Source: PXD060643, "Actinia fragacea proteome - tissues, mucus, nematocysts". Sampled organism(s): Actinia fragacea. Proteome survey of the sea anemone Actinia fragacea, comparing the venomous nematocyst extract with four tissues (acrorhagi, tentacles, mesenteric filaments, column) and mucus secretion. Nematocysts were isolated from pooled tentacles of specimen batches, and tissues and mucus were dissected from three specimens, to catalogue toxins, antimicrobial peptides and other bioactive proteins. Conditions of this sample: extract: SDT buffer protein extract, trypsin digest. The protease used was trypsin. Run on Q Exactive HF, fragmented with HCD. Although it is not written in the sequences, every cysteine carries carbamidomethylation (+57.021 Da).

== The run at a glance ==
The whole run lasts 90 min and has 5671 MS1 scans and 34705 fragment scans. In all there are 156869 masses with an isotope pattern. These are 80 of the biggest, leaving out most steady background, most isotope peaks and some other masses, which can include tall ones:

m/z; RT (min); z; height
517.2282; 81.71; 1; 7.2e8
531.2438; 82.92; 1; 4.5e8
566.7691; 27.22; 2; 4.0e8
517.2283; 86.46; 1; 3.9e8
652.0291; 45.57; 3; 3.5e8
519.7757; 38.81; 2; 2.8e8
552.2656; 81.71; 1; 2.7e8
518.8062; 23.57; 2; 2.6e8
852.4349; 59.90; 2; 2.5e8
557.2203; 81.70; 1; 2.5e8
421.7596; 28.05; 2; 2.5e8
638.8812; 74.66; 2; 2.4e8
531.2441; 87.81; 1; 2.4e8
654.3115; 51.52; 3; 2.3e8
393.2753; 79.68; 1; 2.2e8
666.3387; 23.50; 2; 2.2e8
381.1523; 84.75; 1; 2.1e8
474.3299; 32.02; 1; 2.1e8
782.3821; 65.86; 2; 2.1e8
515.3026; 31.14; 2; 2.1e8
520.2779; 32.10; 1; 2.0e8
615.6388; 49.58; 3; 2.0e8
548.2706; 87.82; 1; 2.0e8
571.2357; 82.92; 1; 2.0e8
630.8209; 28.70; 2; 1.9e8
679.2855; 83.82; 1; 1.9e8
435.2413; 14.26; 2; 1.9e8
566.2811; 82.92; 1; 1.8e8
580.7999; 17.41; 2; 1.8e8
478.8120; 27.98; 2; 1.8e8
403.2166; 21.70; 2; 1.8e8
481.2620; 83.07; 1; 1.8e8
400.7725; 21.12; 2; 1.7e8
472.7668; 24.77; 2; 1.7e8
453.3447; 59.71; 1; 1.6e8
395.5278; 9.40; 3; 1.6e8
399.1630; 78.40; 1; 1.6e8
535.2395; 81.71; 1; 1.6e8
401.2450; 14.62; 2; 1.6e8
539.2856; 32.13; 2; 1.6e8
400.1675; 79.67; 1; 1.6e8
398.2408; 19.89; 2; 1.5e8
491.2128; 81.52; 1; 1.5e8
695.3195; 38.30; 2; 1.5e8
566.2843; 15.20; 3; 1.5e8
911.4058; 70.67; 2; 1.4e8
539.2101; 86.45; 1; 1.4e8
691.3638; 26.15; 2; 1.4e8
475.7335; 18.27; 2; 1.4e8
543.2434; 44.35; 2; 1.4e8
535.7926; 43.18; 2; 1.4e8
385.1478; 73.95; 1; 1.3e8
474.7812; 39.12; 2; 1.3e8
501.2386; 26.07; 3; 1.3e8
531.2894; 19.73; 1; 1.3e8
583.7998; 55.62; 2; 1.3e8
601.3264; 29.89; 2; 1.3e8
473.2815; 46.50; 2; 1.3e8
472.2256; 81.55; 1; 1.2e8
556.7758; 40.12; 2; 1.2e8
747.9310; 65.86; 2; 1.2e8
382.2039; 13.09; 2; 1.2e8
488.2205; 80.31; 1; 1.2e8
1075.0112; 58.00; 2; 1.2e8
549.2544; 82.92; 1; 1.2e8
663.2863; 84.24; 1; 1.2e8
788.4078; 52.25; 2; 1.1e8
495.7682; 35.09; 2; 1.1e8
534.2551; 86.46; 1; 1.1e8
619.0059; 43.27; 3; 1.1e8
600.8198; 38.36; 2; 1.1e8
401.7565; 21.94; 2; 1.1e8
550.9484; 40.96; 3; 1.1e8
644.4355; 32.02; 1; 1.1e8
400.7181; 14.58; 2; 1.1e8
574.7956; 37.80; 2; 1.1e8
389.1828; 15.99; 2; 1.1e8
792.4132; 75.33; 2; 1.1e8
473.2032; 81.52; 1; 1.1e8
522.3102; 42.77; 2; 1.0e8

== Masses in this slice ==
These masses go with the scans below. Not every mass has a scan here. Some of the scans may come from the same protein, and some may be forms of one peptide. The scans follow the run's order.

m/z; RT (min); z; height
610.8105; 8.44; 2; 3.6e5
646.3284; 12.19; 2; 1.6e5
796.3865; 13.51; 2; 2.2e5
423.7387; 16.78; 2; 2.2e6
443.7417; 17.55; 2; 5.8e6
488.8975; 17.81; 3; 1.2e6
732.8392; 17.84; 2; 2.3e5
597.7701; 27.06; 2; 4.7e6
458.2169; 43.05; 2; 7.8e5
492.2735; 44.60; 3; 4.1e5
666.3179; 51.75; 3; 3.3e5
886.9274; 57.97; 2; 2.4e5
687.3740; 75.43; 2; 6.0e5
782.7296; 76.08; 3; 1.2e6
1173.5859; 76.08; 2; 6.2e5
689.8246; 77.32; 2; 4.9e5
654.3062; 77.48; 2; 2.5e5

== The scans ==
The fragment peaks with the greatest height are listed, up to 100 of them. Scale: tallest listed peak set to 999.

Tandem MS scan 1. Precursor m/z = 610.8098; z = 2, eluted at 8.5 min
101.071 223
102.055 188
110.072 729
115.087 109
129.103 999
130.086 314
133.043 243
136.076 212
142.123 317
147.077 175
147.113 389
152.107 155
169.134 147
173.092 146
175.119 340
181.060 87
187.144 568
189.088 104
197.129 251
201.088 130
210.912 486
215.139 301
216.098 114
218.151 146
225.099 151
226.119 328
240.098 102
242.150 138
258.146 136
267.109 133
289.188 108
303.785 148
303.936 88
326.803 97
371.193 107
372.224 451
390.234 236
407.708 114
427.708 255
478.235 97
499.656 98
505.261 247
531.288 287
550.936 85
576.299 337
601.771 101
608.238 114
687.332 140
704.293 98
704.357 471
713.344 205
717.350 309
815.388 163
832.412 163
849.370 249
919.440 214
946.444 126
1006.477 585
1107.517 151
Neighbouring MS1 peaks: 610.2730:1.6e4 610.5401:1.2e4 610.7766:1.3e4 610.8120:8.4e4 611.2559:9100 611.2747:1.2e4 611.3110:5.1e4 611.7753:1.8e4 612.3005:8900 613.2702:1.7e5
Candidate: LTSSQQADTAAK
How sure: firm, 99%
Source protein: Alpha-actinin-1-like (LOC116297027, A0A6P8HXB0, Actinia tenebrosa)
Peaks accounted for: 101.07 immonium Q | 129.10 y1-H2O | 130.09 y1-NH3 | 147.11 y1 | 187.14 a2 | 197.13 b2-H2O | 215.14 b2 | 218.15 y2 | 289.19 y3 | 371.19 b4-H2O | 372.22 y4-H2O | 390.23 y4 | 407.71 y8-H2O++ | 505.26 y5 | 576.30 y6 | 687.33 y7-NH3 | 704.36 y7 | 815.39 y8-NH3 | 832.41 y8 | 919.44 y9 | 1006.48 y10 | 1107.52 y11

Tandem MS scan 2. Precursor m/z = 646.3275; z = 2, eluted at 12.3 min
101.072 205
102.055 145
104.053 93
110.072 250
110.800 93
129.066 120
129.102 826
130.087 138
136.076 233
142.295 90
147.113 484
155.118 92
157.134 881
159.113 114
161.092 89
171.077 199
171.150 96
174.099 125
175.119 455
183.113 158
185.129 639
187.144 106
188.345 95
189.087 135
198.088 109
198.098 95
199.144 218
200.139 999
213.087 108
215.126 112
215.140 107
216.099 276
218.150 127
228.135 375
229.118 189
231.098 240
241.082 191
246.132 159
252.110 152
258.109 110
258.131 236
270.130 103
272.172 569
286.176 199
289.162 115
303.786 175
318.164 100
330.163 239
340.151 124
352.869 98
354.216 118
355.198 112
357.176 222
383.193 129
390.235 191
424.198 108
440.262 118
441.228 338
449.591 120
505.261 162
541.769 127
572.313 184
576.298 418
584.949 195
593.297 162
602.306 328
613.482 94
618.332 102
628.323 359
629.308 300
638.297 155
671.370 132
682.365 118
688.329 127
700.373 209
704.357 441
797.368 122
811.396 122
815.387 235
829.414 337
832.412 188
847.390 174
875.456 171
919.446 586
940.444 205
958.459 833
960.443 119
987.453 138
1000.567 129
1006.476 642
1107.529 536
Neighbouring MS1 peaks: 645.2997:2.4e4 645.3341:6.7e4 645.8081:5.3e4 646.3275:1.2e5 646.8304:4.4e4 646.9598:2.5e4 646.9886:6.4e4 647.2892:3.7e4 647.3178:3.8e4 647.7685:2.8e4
Against scan 1, this peptide measures about 71.04 Da heavier. Shared peaks include scan 1's y4, y5, y6, y7, y8, y9, y10 and y11. Moved by the same mass: scan 1's b2 to 286.18 (b3 here).
Candidate: ALTSSQQADTAAK
How sure: firm, 99%
Source protein: Alpha-actinin-1-like (LOC116297027, A0A6P8HXB0, Actinia tenebrosa)
Peaks accounted for: 101.07 immonium Q | 129.10 y1-H2O | 130.09 y1-NH3 | 147.11 y1 | 157.13 a2 | 185.13 b2 | 200.14 y2-H2O | 218.15 y2 | 286.18 b3 | 355.20 b4-H2O | 390.24 y4 | 505.26 y5 | 576.30 y6 | 704.36 y7 | 815.39 y8-NH3 | 832.41 y8 | 919.45 y9 | 1006.48 y10 | 1107.53 y11

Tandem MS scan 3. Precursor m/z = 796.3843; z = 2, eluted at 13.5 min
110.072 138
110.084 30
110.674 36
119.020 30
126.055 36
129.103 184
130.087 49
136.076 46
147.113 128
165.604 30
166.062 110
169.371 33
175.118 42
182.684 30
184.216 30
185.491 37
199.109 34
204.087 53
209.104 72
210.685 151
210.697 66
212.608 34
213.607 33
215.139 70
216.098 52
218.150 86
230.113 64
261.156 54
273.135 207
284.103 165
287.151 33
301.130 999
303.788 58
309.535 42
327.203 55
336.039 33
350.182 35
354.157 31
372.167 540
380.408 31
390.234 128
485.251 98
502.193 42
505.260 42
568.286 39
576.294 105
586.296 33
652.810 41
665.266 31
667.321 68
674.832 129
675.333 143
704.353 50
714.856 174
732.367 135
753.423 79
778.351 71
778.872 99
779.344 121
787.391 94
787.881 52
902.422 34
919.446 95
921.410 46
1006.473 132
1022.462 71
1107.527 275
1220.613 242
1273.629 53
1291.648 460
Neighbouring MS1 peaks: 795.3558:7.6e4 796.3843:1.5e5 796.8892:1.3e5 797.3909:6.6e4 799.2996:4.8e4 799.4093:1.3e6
Against scan 2, the neutral mass is about 300.11 Da heavier. The peaks in common include that scan's y2, y4, y5, y6, y7, y9, y10 and y11. Moved by the same mass: scan 2's b2 to 485.25 (b4 here), b3 to 586.30 (b5 here).
Candidate: YHALTSSQQADTAAK
How sure: good, 90%
Source protein: Alpha-actinin-1-like (LOC116297027, A0A6P8HXB0, Actinia tenebrosa)
Peaks accounted for: 110.07 immonium H | 129.10 y1-H2O | 130.09 y1-NH3 | 136.08 immonium Y | 147.11 y1 | 209.10 int(HA) | 215.14 int(LT) | 216.10 int(SQ) | 218.15 y2 | 273.14 a2 | 301.13 b2 | 354.16 b3-H2O | 372.17 b3 | 390.23 y4 | 485.25 b4 | 505.26 y5 | 568.29 b5-H2O | 576.29 y6 | 586.30 b5 | 704.35 y7 | 714.86 y14++ | 787.39 p-H2O++ | 787.88 p-NH3++ | 902.42 y9-NH3 | 919.45 y9 | 1006.47 y10 | 1107.53 y11 | 1220.61 y12 | 1273.63 y13-H2O | 1291.65 y13

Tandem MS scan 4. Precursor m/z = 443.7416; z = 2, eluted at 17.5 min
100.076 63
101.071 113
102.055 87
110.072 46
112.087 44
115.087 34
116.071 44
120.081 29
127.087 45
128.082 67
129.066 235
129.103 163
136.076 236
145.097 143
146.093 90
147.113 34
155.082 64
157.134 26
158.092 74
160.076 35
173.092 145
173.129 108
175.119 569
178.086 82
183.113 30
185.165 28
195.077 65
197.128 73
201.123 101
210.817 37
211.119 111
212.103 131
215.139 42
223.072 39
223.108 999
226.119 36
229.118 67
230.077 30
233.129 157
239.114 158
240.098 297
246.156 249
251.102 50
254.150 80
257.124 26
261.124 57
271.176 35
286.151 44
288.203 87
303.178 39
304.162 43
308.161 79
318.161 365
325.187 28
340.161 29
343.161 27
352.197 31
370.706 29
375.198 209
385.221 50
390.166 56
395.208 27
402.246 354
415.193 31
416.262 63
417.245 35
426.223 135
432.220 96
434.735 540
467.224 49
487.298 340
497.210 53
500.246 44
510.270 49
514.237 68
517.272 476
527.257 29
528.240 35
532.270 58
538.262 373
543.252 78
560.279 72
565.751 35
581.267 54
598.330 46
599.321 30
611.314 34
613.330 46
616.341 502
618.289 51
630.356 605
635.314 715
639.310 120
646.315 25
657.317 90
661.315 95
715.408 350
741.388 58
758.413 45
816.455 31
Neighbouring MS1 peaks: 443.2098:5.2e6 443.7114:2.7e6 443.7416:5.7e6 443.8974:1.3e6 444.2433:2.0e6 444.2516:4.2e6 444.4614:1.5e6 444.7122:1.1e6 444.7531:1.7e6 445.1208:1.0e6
Candidate: QQLDNLR
How sure: firm, 99%
Source protein: Alpha-actinin-1-like (LOC116297027, A0A6P8HXB0, Actinia tenebrosa)
Peaks accounted for: 101.07 a1 | 112.09 immonium R-NH3 | 158.09 y1-NH3 | 175.12 y1 | 239.11 b2-H2O | 240.10 b2-NH3 | 257.12 b2 | 271.18 y2-NH3 | 288.20 y2 | 343.16 int(LDN) | 352.20 b3-H2O | 370.71 y6-H2O++ | 385.22 y3-NH3 | 402.25 y3 | 434.74 p-H2O++ | 467.22 b4-H2O | 500.25 y4-NH3 | 517.27 y4 | 581.27 b5-H2O | 613.33 y5-NH3 | 630.36 y5 | 741.39 y6-NH3 | 758.41 y6

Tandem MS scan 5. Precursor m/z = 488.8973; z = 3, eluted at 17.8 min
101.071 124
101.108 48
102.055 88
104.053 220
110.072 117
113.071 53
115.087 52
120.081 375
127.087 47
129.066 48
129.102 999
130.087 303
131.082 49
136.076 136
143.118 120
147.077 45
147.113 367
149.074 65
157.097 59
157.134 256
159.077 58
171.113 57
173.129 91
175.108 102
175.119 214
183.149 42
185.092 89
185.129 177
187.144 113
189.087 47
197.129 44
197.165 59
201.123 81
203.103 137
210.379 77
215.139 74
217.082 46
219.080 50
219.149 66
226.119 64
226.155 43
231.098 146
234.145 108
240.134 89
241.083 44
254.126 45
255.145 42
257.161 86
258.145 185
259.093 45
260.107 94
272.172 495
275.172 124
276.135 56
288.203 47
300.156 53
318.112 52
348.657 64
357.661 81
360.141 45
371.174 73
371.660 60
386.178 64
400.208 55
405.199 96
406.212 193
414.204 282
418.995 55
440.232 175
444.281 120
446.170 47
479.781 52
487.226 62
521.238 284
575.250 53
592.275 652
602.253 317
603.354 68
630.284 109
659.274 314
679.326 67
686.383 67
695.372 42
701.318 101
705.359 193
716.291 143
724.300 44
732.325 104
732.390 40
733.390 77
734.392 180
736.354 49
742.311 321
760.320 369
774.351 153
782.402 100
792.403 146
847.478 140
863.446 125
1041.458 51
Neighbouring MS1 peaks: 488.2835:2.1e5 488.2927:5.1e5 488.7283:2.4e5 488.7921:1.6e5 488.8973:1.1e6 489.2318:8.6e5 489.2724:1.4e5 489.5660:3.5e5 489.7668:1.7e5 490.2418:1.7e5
Candidate: no peptide assigned

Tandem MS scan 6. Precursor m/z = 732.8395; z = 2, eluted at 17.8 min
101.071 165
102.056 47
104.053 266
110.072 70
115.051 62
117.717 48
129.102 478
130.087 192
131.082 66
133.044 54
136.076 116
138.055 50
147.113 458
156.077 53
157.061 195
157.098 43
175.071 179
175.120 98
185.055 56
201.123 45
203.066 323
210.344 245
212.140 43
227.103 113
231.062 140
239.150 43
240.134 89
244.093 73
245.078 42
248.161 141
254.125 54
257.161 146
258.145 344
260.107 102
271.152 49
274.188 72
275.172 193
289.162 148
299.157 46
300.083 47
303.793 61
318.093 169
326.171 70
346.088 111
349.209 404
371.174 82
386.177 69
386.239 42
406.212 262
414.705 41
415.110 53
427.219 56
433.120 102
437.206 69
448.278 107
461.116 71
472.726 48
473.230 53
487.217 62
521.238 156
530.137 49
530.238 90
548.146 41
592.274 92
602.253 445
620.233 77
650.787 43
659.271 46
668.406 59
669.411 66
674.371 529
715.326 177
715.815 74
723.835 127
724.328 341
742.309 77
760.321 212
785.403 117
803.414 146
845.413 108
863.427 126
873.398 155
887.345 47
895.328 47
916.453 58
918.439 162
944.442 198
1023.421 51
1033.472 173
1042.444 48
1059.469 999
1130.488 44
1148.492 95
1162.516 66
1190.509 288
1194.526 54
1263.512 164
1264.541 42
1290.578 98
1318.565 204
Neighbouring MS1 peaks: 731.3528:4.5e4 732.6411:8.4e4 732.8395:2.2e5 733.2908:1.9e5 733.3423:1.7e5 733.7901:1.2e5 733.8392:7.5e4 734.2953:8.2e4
Candidate: no confident match

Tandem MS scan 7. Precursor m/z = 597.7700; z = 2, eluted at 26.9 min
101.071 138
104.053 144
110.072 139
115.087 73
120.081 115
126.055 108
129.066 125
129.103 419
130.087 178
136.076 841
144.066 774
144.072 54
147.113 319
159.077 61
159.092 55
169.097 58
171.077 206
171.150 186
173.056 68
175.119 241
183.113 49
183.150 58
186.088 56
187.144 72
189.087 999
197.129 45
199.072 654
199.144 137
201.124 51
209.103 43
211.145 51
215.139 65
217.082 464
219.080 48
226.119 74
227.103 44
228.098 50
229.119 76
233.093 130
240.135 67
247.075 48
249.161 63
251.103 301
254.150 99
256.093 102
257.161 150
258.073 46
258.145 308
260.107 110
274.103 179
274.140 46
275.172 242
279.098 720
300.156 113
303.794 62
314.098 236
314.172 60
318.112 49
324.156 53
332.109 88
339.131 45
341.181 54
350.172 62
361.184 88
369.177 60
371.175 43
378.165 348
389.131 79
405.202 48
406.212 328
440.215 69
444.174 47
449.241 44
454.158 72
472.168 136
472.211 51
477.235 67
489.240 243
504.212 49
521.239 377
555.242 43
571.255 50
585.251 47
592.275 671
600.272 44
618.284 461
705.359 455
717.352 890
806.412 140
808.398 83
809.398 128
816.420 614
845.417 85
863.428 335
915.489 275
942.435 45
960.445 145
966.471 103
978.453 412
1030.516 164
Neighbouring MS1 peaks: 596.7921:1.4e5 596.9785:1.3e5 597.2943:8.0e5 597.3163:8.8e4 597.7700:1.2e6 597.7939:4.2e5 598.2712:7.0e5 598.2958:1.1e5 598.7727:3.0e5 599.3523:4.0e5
Candidate: unassigned

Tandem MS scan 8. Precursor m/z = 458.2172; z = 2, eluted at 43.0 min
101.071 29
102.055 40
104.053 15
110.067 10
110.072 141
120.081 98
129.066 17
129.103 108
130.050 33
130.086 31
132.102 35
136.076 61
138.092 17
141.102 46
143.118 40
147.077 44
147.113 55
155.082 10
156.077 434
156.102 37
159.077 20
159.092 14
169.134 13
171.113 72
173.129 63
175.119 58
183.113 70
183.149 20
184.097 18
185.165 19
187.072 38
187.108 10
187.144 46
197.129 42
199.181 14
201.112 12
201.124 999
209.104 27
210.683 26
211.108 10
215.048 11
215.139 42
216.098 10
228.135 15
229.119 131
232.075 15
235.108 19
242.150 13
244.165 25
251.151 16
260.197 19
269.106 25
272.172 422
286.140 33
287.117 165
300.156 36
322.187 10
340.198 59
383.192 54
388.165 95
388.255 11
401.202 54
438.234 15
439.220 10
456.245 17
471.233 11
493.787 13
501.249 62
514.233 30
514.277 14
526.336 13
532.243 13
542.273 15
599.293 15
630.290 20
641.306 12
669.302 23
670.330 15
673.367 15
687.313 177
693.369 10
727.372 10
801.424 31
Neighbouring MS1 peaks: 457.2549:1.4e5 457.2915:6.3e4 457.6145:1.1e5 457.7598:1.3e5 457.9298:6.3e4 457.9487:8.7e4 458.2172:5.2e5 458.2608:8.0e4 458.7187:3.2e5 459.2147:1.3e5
Candidate: DLGELTMH
How sure: firm, 99%
Source protein: Alpha-actinin-1-like (LOC116297027, A0A6P8HXB0, Actinia tenebrosa)
Peaks accounted for: 102.06 immonium E | 104.05 immonium M | 110.07 immonium H | 143.12 int(LG-CO) | 156.08 y1 | 159.08 int(GE-CO) | 171.11 int(LG) | 187.07 int(GE) | 187.14 int(LT-CO) | 197.13 int(LT-H2O) | 201.12 a2 | 211.11 b2-H2O | 215.14 int(LT) | 229.12 b2 | 269.11 y2-H2O | 286.14 b3 | 287.12 y2 | 300.16 int(LGE) | 388.17 y3 | 401.20 int(GELT) | 501.25 y4 | 630.29 y5 | 669.30 y6-H2O | 687.31 y6

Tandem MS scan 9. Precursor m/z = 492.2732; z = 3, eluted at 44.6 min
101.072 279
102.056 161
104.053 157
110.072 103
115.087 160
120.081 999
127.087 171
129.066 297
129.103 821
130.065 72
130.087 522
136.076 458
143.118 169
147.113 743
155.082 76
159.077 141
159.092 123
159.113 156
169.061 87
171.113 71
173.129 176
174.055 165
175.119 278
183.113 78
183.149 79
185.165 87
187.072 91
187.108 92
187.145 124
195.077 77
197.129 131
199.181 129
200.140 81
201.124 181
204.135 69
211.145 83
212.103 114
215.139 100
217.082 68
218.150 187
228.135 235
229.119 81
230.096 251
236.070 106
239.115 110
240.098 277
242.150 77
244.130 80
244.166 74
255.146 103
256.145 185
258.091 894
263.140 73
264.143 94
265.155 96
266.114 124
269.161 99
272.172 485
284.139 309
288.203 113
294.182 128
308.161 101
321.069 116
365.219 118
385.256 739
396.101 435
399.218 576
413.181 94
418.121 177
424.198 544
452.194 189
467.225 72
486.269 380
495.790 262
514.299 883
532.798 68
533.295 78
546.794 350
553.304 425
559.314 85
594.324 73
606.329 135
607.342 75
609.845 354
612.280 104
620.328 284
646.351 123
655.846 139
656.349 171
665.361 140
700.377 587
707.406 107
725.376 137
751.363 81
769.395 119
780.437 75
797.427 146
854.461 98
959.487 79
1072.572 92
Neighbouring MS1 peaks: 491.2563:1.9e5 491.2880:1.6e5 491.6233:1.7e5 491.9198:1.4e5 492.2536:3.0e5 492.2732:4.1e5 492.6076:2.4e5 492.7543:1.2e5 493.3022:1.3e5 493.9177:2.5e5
Candidate: QQLDNLRLEFAK
How sure: firm, 99%
Source protein: Alpha-actinin-1-like (LOC116297027, A0A6P8HXB0, Actinia tenebrosa)
Peaks accounted for: 101.07 a1 | 102.06 immonium E | 120.08 immonium F | 129.10 y1-H2O | 130.09 y1-NH3 | 147.11 y1 | 183.11 y3++ | 200.14 y2-H2O | 201.12 y2-NH3 | 218.15 y2 | 239.12 b2-H2O | 240.10 b2-NH3 | 365.22 y3 | 467.23 b4-H2O | 486.27 p-H2O+++ | 495.79 y8++ | 546.79 b9-H2O++ | 553.30 y9++ | 607.34 y5 | 609.85 y10++ | 620.33 b10-H2O++ | 655.85 b11-H2O++ | 656.35 b11-H2O++ 13C | 665.36 y11-NH3++

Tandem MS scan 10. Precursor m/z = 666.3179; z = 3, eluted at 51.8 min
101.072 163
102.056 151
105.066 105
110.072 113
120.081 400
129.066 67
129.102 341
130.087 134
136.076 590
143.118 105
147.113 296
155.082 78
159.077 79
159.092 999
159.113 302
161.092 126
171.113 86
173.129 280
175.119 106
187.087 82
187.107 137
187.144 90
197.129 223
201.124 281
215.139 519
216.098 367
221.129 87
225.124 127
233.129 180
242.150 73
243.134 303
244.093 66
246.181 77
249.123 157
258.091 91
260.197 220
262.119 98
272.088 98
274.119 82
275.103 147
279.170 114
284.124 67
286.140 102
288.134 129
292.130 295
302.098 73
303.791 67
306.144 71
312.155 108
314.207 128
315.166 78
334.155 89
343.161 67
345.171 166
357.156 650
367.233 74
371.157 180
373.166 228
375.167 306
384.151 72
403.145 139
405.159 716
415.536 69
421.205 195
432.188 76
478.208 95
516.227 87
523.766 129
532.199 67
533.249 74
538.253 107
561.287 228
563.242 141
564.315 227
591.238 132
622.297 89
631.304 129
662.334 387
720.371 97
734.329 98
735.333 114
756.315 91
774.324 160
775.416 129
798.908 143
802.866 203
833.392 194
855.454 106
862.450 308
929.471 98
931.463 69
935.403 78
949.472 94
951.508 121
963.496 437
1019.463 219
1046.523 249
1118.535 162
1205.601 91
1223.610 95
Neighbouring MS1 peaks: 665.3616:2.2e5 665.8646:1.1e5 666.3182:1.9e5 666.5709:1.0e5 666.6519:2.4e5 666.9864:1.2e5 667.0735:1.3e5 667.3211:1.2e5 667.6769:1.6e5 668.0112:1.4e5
Candidate: Q[+0.9840]LSSQDNPYTSLTGEDIK
How sure: tentative, 50%
Close rivals: QLSSQDN[+0.9840]PYTSLTGEDIK - speculative, 30%; QLSSQ[+0.9840]DNPYTSLTGEDIK - speculative, 10%
Source protein: Alpha-actinin-1-like (LOC116297027, A0A6P8HXB0, Actinia tenebrosa)
Peaks accounted for (best match): 101.07 immonium Q | 102.06 a1 | 129.10 y1-H2O | 130.09 y1-NH3 | 136.08 immonium Y | 147.11 y1 | 215.14 a2 | 225.12 b2-H2O | 243.13 b2 | 260.20 y2 | 302.10 int(GED) | 312.16 b3-H2O | 375.17 int(NPY) | 403.15 int(TGED) | 561.29 y5 | 662.33 y6 | 756.32 b7-H2O | 774.32 b7 | 775.42 y7 | 862.45 y8 | 963.50 y9 | 1205.60 y11-H2O | 1223.61 y11

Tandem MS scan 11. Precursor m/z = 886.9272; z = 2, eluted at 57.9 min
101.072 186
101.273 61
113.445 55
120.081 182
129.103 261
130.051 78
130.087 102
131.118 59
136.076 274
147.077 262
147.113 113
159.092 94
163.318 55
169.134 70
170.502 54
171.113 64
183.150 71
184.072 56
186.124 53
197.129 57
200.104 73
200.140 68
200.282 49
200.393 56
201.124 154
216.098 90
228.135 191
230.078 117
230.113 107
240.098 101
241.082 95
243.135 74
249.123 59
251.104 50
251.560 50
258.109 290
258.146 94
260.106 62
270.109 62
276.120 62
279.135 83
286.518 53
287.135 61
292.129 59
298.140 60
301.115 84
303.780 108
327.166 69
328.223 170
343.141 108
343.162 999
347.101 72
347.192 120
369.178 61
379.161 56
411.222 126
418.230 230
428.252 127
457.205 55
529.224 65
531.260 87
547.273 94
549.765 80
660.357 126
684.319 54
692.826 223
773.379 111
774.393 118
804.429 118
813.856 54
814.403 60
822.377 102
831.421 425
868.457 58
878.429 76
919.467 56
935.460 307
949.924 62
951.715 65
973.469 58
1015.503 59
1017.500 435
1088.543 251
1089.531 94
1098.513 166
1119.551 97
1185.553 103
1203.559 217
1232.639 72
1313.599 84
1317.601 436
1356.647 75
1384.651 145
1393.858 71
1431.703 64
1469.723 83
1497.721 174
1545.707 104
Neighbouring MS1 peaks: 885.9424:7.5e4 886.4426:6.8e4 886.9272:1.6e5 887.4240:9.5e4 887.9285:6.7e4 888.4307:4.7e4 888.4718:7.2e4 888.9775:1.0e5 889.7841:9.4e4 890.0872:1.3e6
Candidate: INDINDAWGNLEAAEK
How sure: firm, 99%
Source protein: Alpha-actinin-1-like (LOC116297027, A0A6P8HXB0, Actinia tenebrosa)
Peaks accounted for: 129.10 y1-H2O | 130.09 y1-NH3 | 147.11 y1 | 159.09 immonium W | 200.14 a2 | 228.14 b2 | 258.15 y2-H2O | 301.12 int(NDA) | 343.16 b3 | 347.19 y3 | 418.23 y4 | 457.21 int(NDIN) | 547.27 y5 | 660.36 y6 | 774.39 y7 | 814.40 y8-NH3 | 831.42 y8 | 1017.50 y9 | 1088.54 y10 | 1185.55 y11-H2O | 1203.56 y11 | 1317.60 y12 | 1545.71 y14

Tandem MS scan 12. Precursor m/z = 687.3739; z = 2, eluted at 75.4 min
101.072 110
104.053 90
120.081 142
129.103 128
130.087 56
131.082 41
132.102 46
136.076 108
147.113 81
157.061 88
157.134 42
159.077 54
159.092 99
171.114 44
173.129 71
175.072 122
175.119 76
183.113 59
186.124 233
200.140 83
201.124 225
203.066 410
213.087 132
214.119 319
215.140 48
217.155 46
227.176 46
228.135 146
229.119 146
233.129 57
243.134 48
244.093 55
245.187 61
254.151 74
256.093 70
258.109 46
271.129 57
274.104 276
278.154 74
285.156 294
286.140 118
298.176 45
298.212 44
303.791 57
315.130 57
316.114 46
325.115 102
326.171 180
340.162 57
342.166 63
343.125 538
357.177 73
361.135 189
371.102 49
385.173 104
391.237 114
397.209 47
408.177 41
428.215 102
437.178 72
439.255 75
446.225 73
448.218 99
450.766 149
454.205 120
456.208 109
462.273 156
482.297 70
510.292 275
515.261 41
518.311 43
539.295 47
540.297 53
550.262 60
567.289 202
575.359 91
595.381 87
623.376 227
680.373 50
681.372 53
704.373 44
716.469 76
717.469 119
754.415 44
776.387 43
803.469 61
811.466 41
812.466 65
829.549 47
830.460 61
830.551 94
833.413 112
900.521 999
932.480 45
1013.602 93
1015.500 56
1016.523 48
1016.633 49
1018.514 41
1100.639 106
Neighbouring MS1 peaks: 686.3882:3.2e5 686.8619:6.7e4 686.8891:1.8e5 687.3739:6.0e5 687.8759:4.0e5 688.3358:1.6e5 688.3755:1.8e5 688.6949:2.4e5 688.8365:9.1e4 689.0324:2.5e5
Candidate: SDASLPDILALMK
How sure: firm, 99%
Source protein: Alpha-actinin-1-like (LOC116297027, A0A6P8HXB0, Actinia tenebrosa)
Peaks accounted for: 104.05 immonium M | 129.10 y1-H2O | 130.09 y1-NH3 | 147.11 y1 | 175.07 a2 | 203.07 b2 | 256.09 b3-H2O | 274.10 b3 | 278.15 y2 | 298.18 int(SLP) | 298.21 int(ILA) | 326.17 int(LPD) | 343.13 b4-H2O | 361.14 b4 | 391.24 y3 | 439.26 int(LPDI) | 450.77 y8++ | 456.21 b5-H2O | 462.27 y4 | 510.29 int(PDILA) | 575.36 y5 | 623.38 int(PDILAL) | 803.47 y7 | 900.52 y8 | 1013.60 y9 | 1100.64 y10

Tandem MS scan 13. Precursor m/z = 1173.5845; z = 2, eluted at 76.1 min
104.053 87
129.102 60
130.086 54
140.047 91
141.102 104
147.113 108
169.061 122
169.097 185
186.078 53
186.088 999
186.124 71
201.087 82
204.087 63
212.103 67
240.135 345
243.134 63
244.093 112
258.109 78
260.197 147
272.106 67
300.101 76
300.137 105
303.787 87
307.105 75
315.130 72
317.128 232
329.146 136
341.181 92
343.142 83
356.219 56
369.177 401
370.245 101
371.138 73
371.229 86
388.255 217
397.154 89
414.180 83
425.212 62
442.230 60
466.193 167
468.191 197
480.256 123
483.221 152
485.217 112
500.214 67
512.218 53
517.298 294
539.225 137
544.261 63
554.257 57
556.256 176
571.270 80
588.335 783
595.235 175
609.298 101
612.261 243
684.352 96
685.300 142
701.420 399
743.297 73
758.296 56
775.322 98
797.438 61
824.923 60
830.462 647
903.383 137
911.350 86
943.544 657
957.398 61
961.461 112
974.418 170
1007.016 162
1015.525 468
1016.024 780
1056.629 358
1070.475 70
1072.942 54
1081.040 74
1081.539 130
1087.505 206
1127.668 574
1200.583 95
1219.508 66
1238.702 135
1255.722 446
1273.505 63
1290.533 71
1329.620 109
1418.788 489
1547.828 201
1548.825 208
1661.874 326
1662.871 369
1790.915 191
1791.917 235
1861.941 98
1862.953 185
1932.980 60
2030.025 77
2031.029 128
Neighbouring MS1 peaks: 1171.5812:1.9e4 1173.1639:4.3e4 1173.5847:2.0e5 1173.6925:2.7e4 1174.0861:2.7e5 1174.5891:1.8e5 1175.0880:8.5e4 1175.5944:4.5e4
Candidate: ANMPAAENEYQAIIEIAEQIK
How sure: firm, 99%
Source protein: Alpha-actinin-1-like (LOC116297027, A0A6P8HXB0, Actinia tenebrosa)
Peaks accounted for: 104.05 immonium M | 129.10 y1-H2O | 130.09 y1-NH3 | 141.10 int(PA-CO) | 147.11 y1 | 169.06 b2-NH3 | 169.10 int(PA) | 186.09 b2 | 201.09 int(AE) | 240.14 int(PAA) | 243.13 int(IE) | 244.09 int(EN) | 258.11 int(EQ) | 260.20 y2 | 300.10 b3-NH3 | 300.14 int(MPA) | 315.13 int(AEN) | 317.13 b3 | 329.15 int(AEQ) | 343.14 int(NMP) | 356.22 int(IIE) | 369.18 int(PAAE) | 370.25 y3-H2O | 371.23 y3-NH3 | 388.26 y3 | 397.15 b4-NH3 | 414.18 b4 | 442.23 int(IAEQ) | 468.19 b5-NH3 | 483.22 int(PAAEN) | 485.22 b5 | 517.30 y4 | 539.23 b6-NH3 | 556.26 b6 | 588.34 y5 | 612.26 int(PAAENE) | 685.30 b7 | 701.42 y6 | 830.46 y7 | 911.35 b9-NH3 | 943.54 y8 | 1007.02 y18-NH3++ | 1015.53 y18++ | 1016.02 y18++ 13C | 1056.63 y9 | 1081.04 y19++ | 1081.54 y19++ 13C | 1127.67 y10 | 1219.51 b11 | 1238.70 y11-NH3 | 1255.72 y11 | 1273.51 b12-NH3 | 1290.53 b12 | 1418.79 y12 | 1547.83 y13 | 1548.83 y13 13C | 1661.87 y14 | 1662.87 y14 13C | 1790.92 y15 | 1791.92 y15 13C | 1861.94 y16 | 1862.95 y16 13C | 1932.98 y17

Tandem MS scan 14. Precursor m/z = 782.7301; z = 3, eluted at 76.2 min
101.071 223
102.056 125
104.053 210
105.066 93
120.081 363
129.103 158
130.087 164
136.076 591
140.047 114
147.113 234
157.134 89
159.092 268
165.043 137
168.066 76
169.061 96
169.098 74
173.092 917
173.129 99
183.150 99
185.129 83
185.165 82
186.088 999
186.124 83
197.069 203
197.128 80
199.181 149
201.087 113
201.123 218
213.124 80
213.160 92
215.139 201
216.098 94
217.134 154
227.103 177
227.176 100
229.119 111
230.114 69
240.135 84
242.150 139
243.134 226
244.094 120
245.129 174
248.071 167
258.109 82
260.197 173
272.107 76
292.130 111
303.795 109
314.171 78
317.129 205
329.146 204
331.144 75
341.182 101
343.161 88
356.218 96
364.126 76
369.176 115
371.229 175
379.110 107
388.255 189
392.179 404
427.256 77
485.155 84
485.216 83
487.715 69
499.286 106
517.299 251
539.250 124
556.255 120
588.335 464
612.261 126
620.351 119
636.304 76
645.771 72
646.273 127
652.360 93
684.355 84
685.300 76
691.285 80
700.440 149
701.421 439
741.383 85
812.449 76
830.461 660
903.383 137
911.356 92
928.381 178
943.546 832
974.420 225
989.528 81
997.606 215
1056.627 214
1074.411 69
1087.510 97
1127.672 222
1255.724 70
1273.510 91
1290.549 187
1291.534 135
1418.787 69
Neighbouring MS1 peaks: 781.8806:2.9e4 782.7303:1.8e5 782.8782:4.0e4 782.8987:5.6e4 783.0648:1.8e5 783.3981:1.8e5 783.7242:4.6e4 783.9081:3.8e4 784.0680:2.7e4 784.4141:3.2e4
Same neutral mass as scan 13, at another charge and at about the same time. Recurring here: that scan's y5, y6, y7, y8, y9, y10, y11 and y12.
Candidate: ANMPAAENEYQAIIEIAEQIK
How sure: firm, 99%
Source protein: Alpha-actinin-1-like (LOC116297027, A0A6P8HXB0, Actinia tenebrosa)
Peaks accounted for: 101.07 immonium Q | 102.06 immonium E | 104.05 immonium M | 129.10 y1-H2O | 130.09 y1-NH3 | 136.08 immonium Y | 147.11 y1 | 157.13 int(AI-CO) | 169.06 b2-NH3 | 169.10 int(PA) | 173.09 int(AE-CO) | 185.13 int(AI) | 186.09 b2 | 199.18 int(II-CO) | 201.09 int(AE) | 215.14 int(IE-CO) | 216.10 int(EN-CO) | 227.18 int(II) | 230.11 int(EQ-CO) | 240.14 int(PAA) | 242.15 int(QI) | 243.13 int(IE) | 244.09 int(EN) | 258.11 int(EQ) | 260.20 y2 | 292.13 int(YQ) | 314.17 int(EIA) | 317.13 b3 | 329.15 int(AEQ) | 356.22 int(IIE) | 369.18 int(PAAE) | 371.23 y3-NH3 | 388.26 y3 | 427.26 int(AIIE) | 485.22 b5 | 499.29 y4-H2O | 517.30 y4 | 556.26 b6 | 588.34 y5 | 612.26 int(PAAENE) | 685.30 b7 | 701.42 y6 | 812.45 y7-H2O | 830.46 y7 | 911.36 b9-NH3 | 928.38 b9 | 943.55 y8 | 1056.63 y9 | 1074.41 b10-NH3 | 1127.67 y10 | 1255.72 y11 | 1273.51 b12-NH3 | 1290.55 b12 | 1418.79 y12

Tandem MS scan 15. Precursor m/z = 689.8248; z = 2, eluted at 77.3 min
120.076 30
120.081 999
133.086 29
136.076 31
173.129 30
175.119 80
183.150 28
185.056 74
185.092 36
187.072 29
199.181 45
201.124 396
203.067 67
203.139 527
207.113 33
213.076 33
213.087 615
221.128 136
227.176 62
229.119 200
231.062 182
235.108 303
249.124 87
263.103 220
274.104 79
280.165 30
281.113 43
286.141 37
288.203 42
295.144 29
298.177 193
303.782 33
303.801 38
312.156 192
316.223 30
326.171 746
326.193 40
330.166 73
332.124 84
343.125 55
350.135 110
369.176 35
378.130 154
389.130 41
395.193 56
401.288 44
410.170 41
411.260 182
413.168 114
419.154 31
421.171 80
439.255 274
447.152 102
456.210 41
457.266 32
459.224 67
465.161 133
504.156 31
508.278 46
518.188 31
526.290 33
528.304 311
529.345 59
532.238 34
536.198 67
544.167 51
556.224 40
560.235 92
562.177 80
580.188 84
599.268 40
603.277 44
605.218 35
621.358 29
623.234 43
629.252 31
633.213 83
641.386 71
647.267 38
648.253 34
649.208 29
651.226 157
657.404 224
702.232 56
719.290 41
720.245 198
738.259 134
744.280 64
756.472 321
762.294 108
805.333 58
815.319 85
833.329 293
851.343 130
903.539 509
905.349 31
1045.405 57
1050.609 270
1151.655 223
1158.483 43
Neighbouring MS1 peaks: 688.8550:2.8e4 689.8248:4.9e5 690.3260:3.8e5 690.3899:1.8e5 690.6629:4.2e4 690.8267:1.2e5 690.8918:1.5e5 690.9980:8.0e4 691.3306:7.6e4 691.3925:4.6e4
Candidate: DDFSDASLPDILA
How sure: firm, 99%
Source protein: Alpha-actinin-1-like (LOC116297027, A0A6P8HXB0, Actinia tenebrosa)
Peaks accounted for: 120.08 immonium F | 203.07 a2 | 203.14 y2 | 231.06 b2 | 274.10 int(SDA) | 280.17 int(SLP-H2O) | 298.18 int(SLP) | 316.22 y3 | 326.17 int(LPD) | 350.14 a3 | 378.13 b3 | 421.17 int(FSDA) | 439.26 int(LPDI) | 447.15 b4-H2O | 465.16 b4 | 528.30 y5 | 562.18 b5-H2O | 580.19 b5 | 623.23 a6 | 633.21 b6-H2O | 641.39 y6 | 651.23 b6 | 720.25 b7-H2O | 738.26 b7 | 833.33 b8-H2O | 851.34 b8 | 1045.41 b10-H2O

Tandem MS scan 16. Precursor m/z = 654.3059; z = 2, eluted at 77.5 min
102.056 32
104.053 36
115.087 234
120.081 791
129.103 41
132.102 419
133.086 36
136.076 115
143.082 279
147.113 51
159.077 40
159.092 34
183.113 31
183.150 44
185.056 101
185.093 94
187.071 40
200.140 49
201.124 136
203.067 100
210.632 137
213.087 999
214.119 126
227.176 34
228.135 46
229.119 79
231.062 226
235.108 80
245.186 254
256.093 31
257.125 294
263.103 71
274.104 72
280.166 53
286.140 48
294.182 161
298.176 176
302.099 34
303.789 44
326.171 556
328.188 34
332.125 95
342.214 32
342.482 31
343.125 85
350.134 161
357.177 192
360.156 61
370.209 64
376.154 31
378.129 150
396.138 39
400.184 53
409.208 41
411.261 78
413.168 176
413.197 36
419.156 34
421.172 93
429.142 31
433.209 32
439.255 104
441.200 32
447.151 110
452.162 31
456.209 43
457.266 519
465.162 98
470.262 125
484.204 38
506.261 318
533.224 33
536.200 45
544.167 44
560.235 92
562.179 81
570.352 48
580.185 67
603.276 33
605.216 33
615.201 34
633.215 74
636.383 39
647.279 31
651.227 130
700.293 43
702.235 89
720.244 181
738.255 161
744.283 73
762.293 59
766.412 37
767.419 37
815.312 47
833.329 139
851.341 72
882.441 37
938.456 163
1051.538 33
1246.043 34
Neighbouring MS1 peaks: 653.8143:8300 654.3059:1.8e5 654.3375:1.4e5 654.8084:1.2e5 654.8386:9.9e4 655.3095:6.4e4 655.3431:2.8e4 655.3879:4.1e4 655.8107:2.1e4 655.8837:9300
Against scan 15, this peptide measures about 71.04 Da lighter. The peaks in common include that scan's b2, b3, b4, b5, b6, b7 and b8. Moved by the same mass: that scan's y2 to 132.10 (y1 here), y3 to 245.19 (y2 here), y5 to 457.27 (y4 here), y6 to 570.35 (y5 here).
Candidate: DDFSDASLPDIL
How sure: firm, 99%
Source protein: Alpha-actinin-1-like (LOC116297027, A0A6P8HXB0, Actinia tenebrosa)
Peaks accounted for: 120.08 immonium F | 132.10 y1 | 203.07 a2 | 227.18 y2-H2O | 231.06 b2 | 245.19 y2 | 256.09 int(SDA-H2O) | 274.10 int(SDA) | 280.17 int(SLP-H2O) | 298.18 int(SLP) | 326.17 int(LPD) | 350.13 a3 | 378.13 b3 | 421.17 int(FSDA) | 439.26 y4-H2O | 447.15 b4-H2O | 457.27 y4 | 465.16 b4 | 562.18 b5-H2O | 570.35 y5 | 580.19 b5 | 633.22 b6-H2O | 651.23 b6 | 720.24 b7-H2O | 738.26 b7 | 833.33 b8-H2O | 851.34 b8

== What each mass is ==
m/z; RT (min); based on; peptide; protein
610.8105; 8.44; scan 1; LTSSQQADTAAK; Alpha-actinin-1-like (A0A6P8HXB0)
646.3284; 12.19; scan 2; ALTSSQQADTAAK; Alpha-actinin-1-like (A0A6P8HXB0)
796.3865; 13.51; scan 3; YHALTSSQQADTAAK; Alpha-actinin-1-like (A0A6P8HXB0)
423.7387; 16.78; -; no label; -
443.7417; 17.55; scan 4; QQLDNLR; Alpha-actinin-1-like (A0A6P8HXB0)
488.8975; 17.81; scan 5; no label; -
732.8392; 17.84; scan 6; no label; -
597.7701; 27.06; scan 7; no label; -
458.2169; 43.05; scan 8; DLGELTMH; Alpha-actinin-1-like (A0A6P8HXB0)
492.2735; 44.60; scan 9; QQLDNLRLEFAK; Alpha-actinin-1-like (A0A6P8HXB0)
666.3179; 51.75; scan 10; Q[+0.9840]LSSQDNPYTSLTGEDIK (uncertain); Alpha-actinin-1-like (A0A6P8HXB0)
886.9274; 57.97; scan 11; INDINDAWGNLEAAEK; Alpha-actinin-1-like (A0A6P8HXB0)
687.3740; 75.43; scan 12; SDASLPDILALMK; Alpha-actinin-1-like (A0A6P8HXB0)
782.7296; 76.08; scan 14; ANMPAAENEYQAIIEIAEQIK; Alpha-actinin-1-like (A0A6P8HXB0)
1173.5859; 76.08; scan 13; ANMPAAENEYQAIIEIAEQIK; Alpha-actinin-1-like (A0A6P8HXB0)
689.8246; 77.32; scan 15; DDFSDASLPDILA; Alpha-actinin-1-like (A0A6P8HXB0)
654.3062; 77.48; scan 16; DDFSDASLPDIL; Alpha-actinin-1-like (A0A6P8HXB0)

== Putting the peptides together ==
- Scans 1, 2, 3, 4, 8, 9, 10, 11, 12, 13, 14, 15 and 16: 12 peptides of Alpha-actinin-1-like (LOC116297027, A0A6P8HXB0, Actinia tenebrosa). These scans cover residues 241-255, 356-371, 415-430, 480-487, 500-511 and 551-589 of its 880 residues.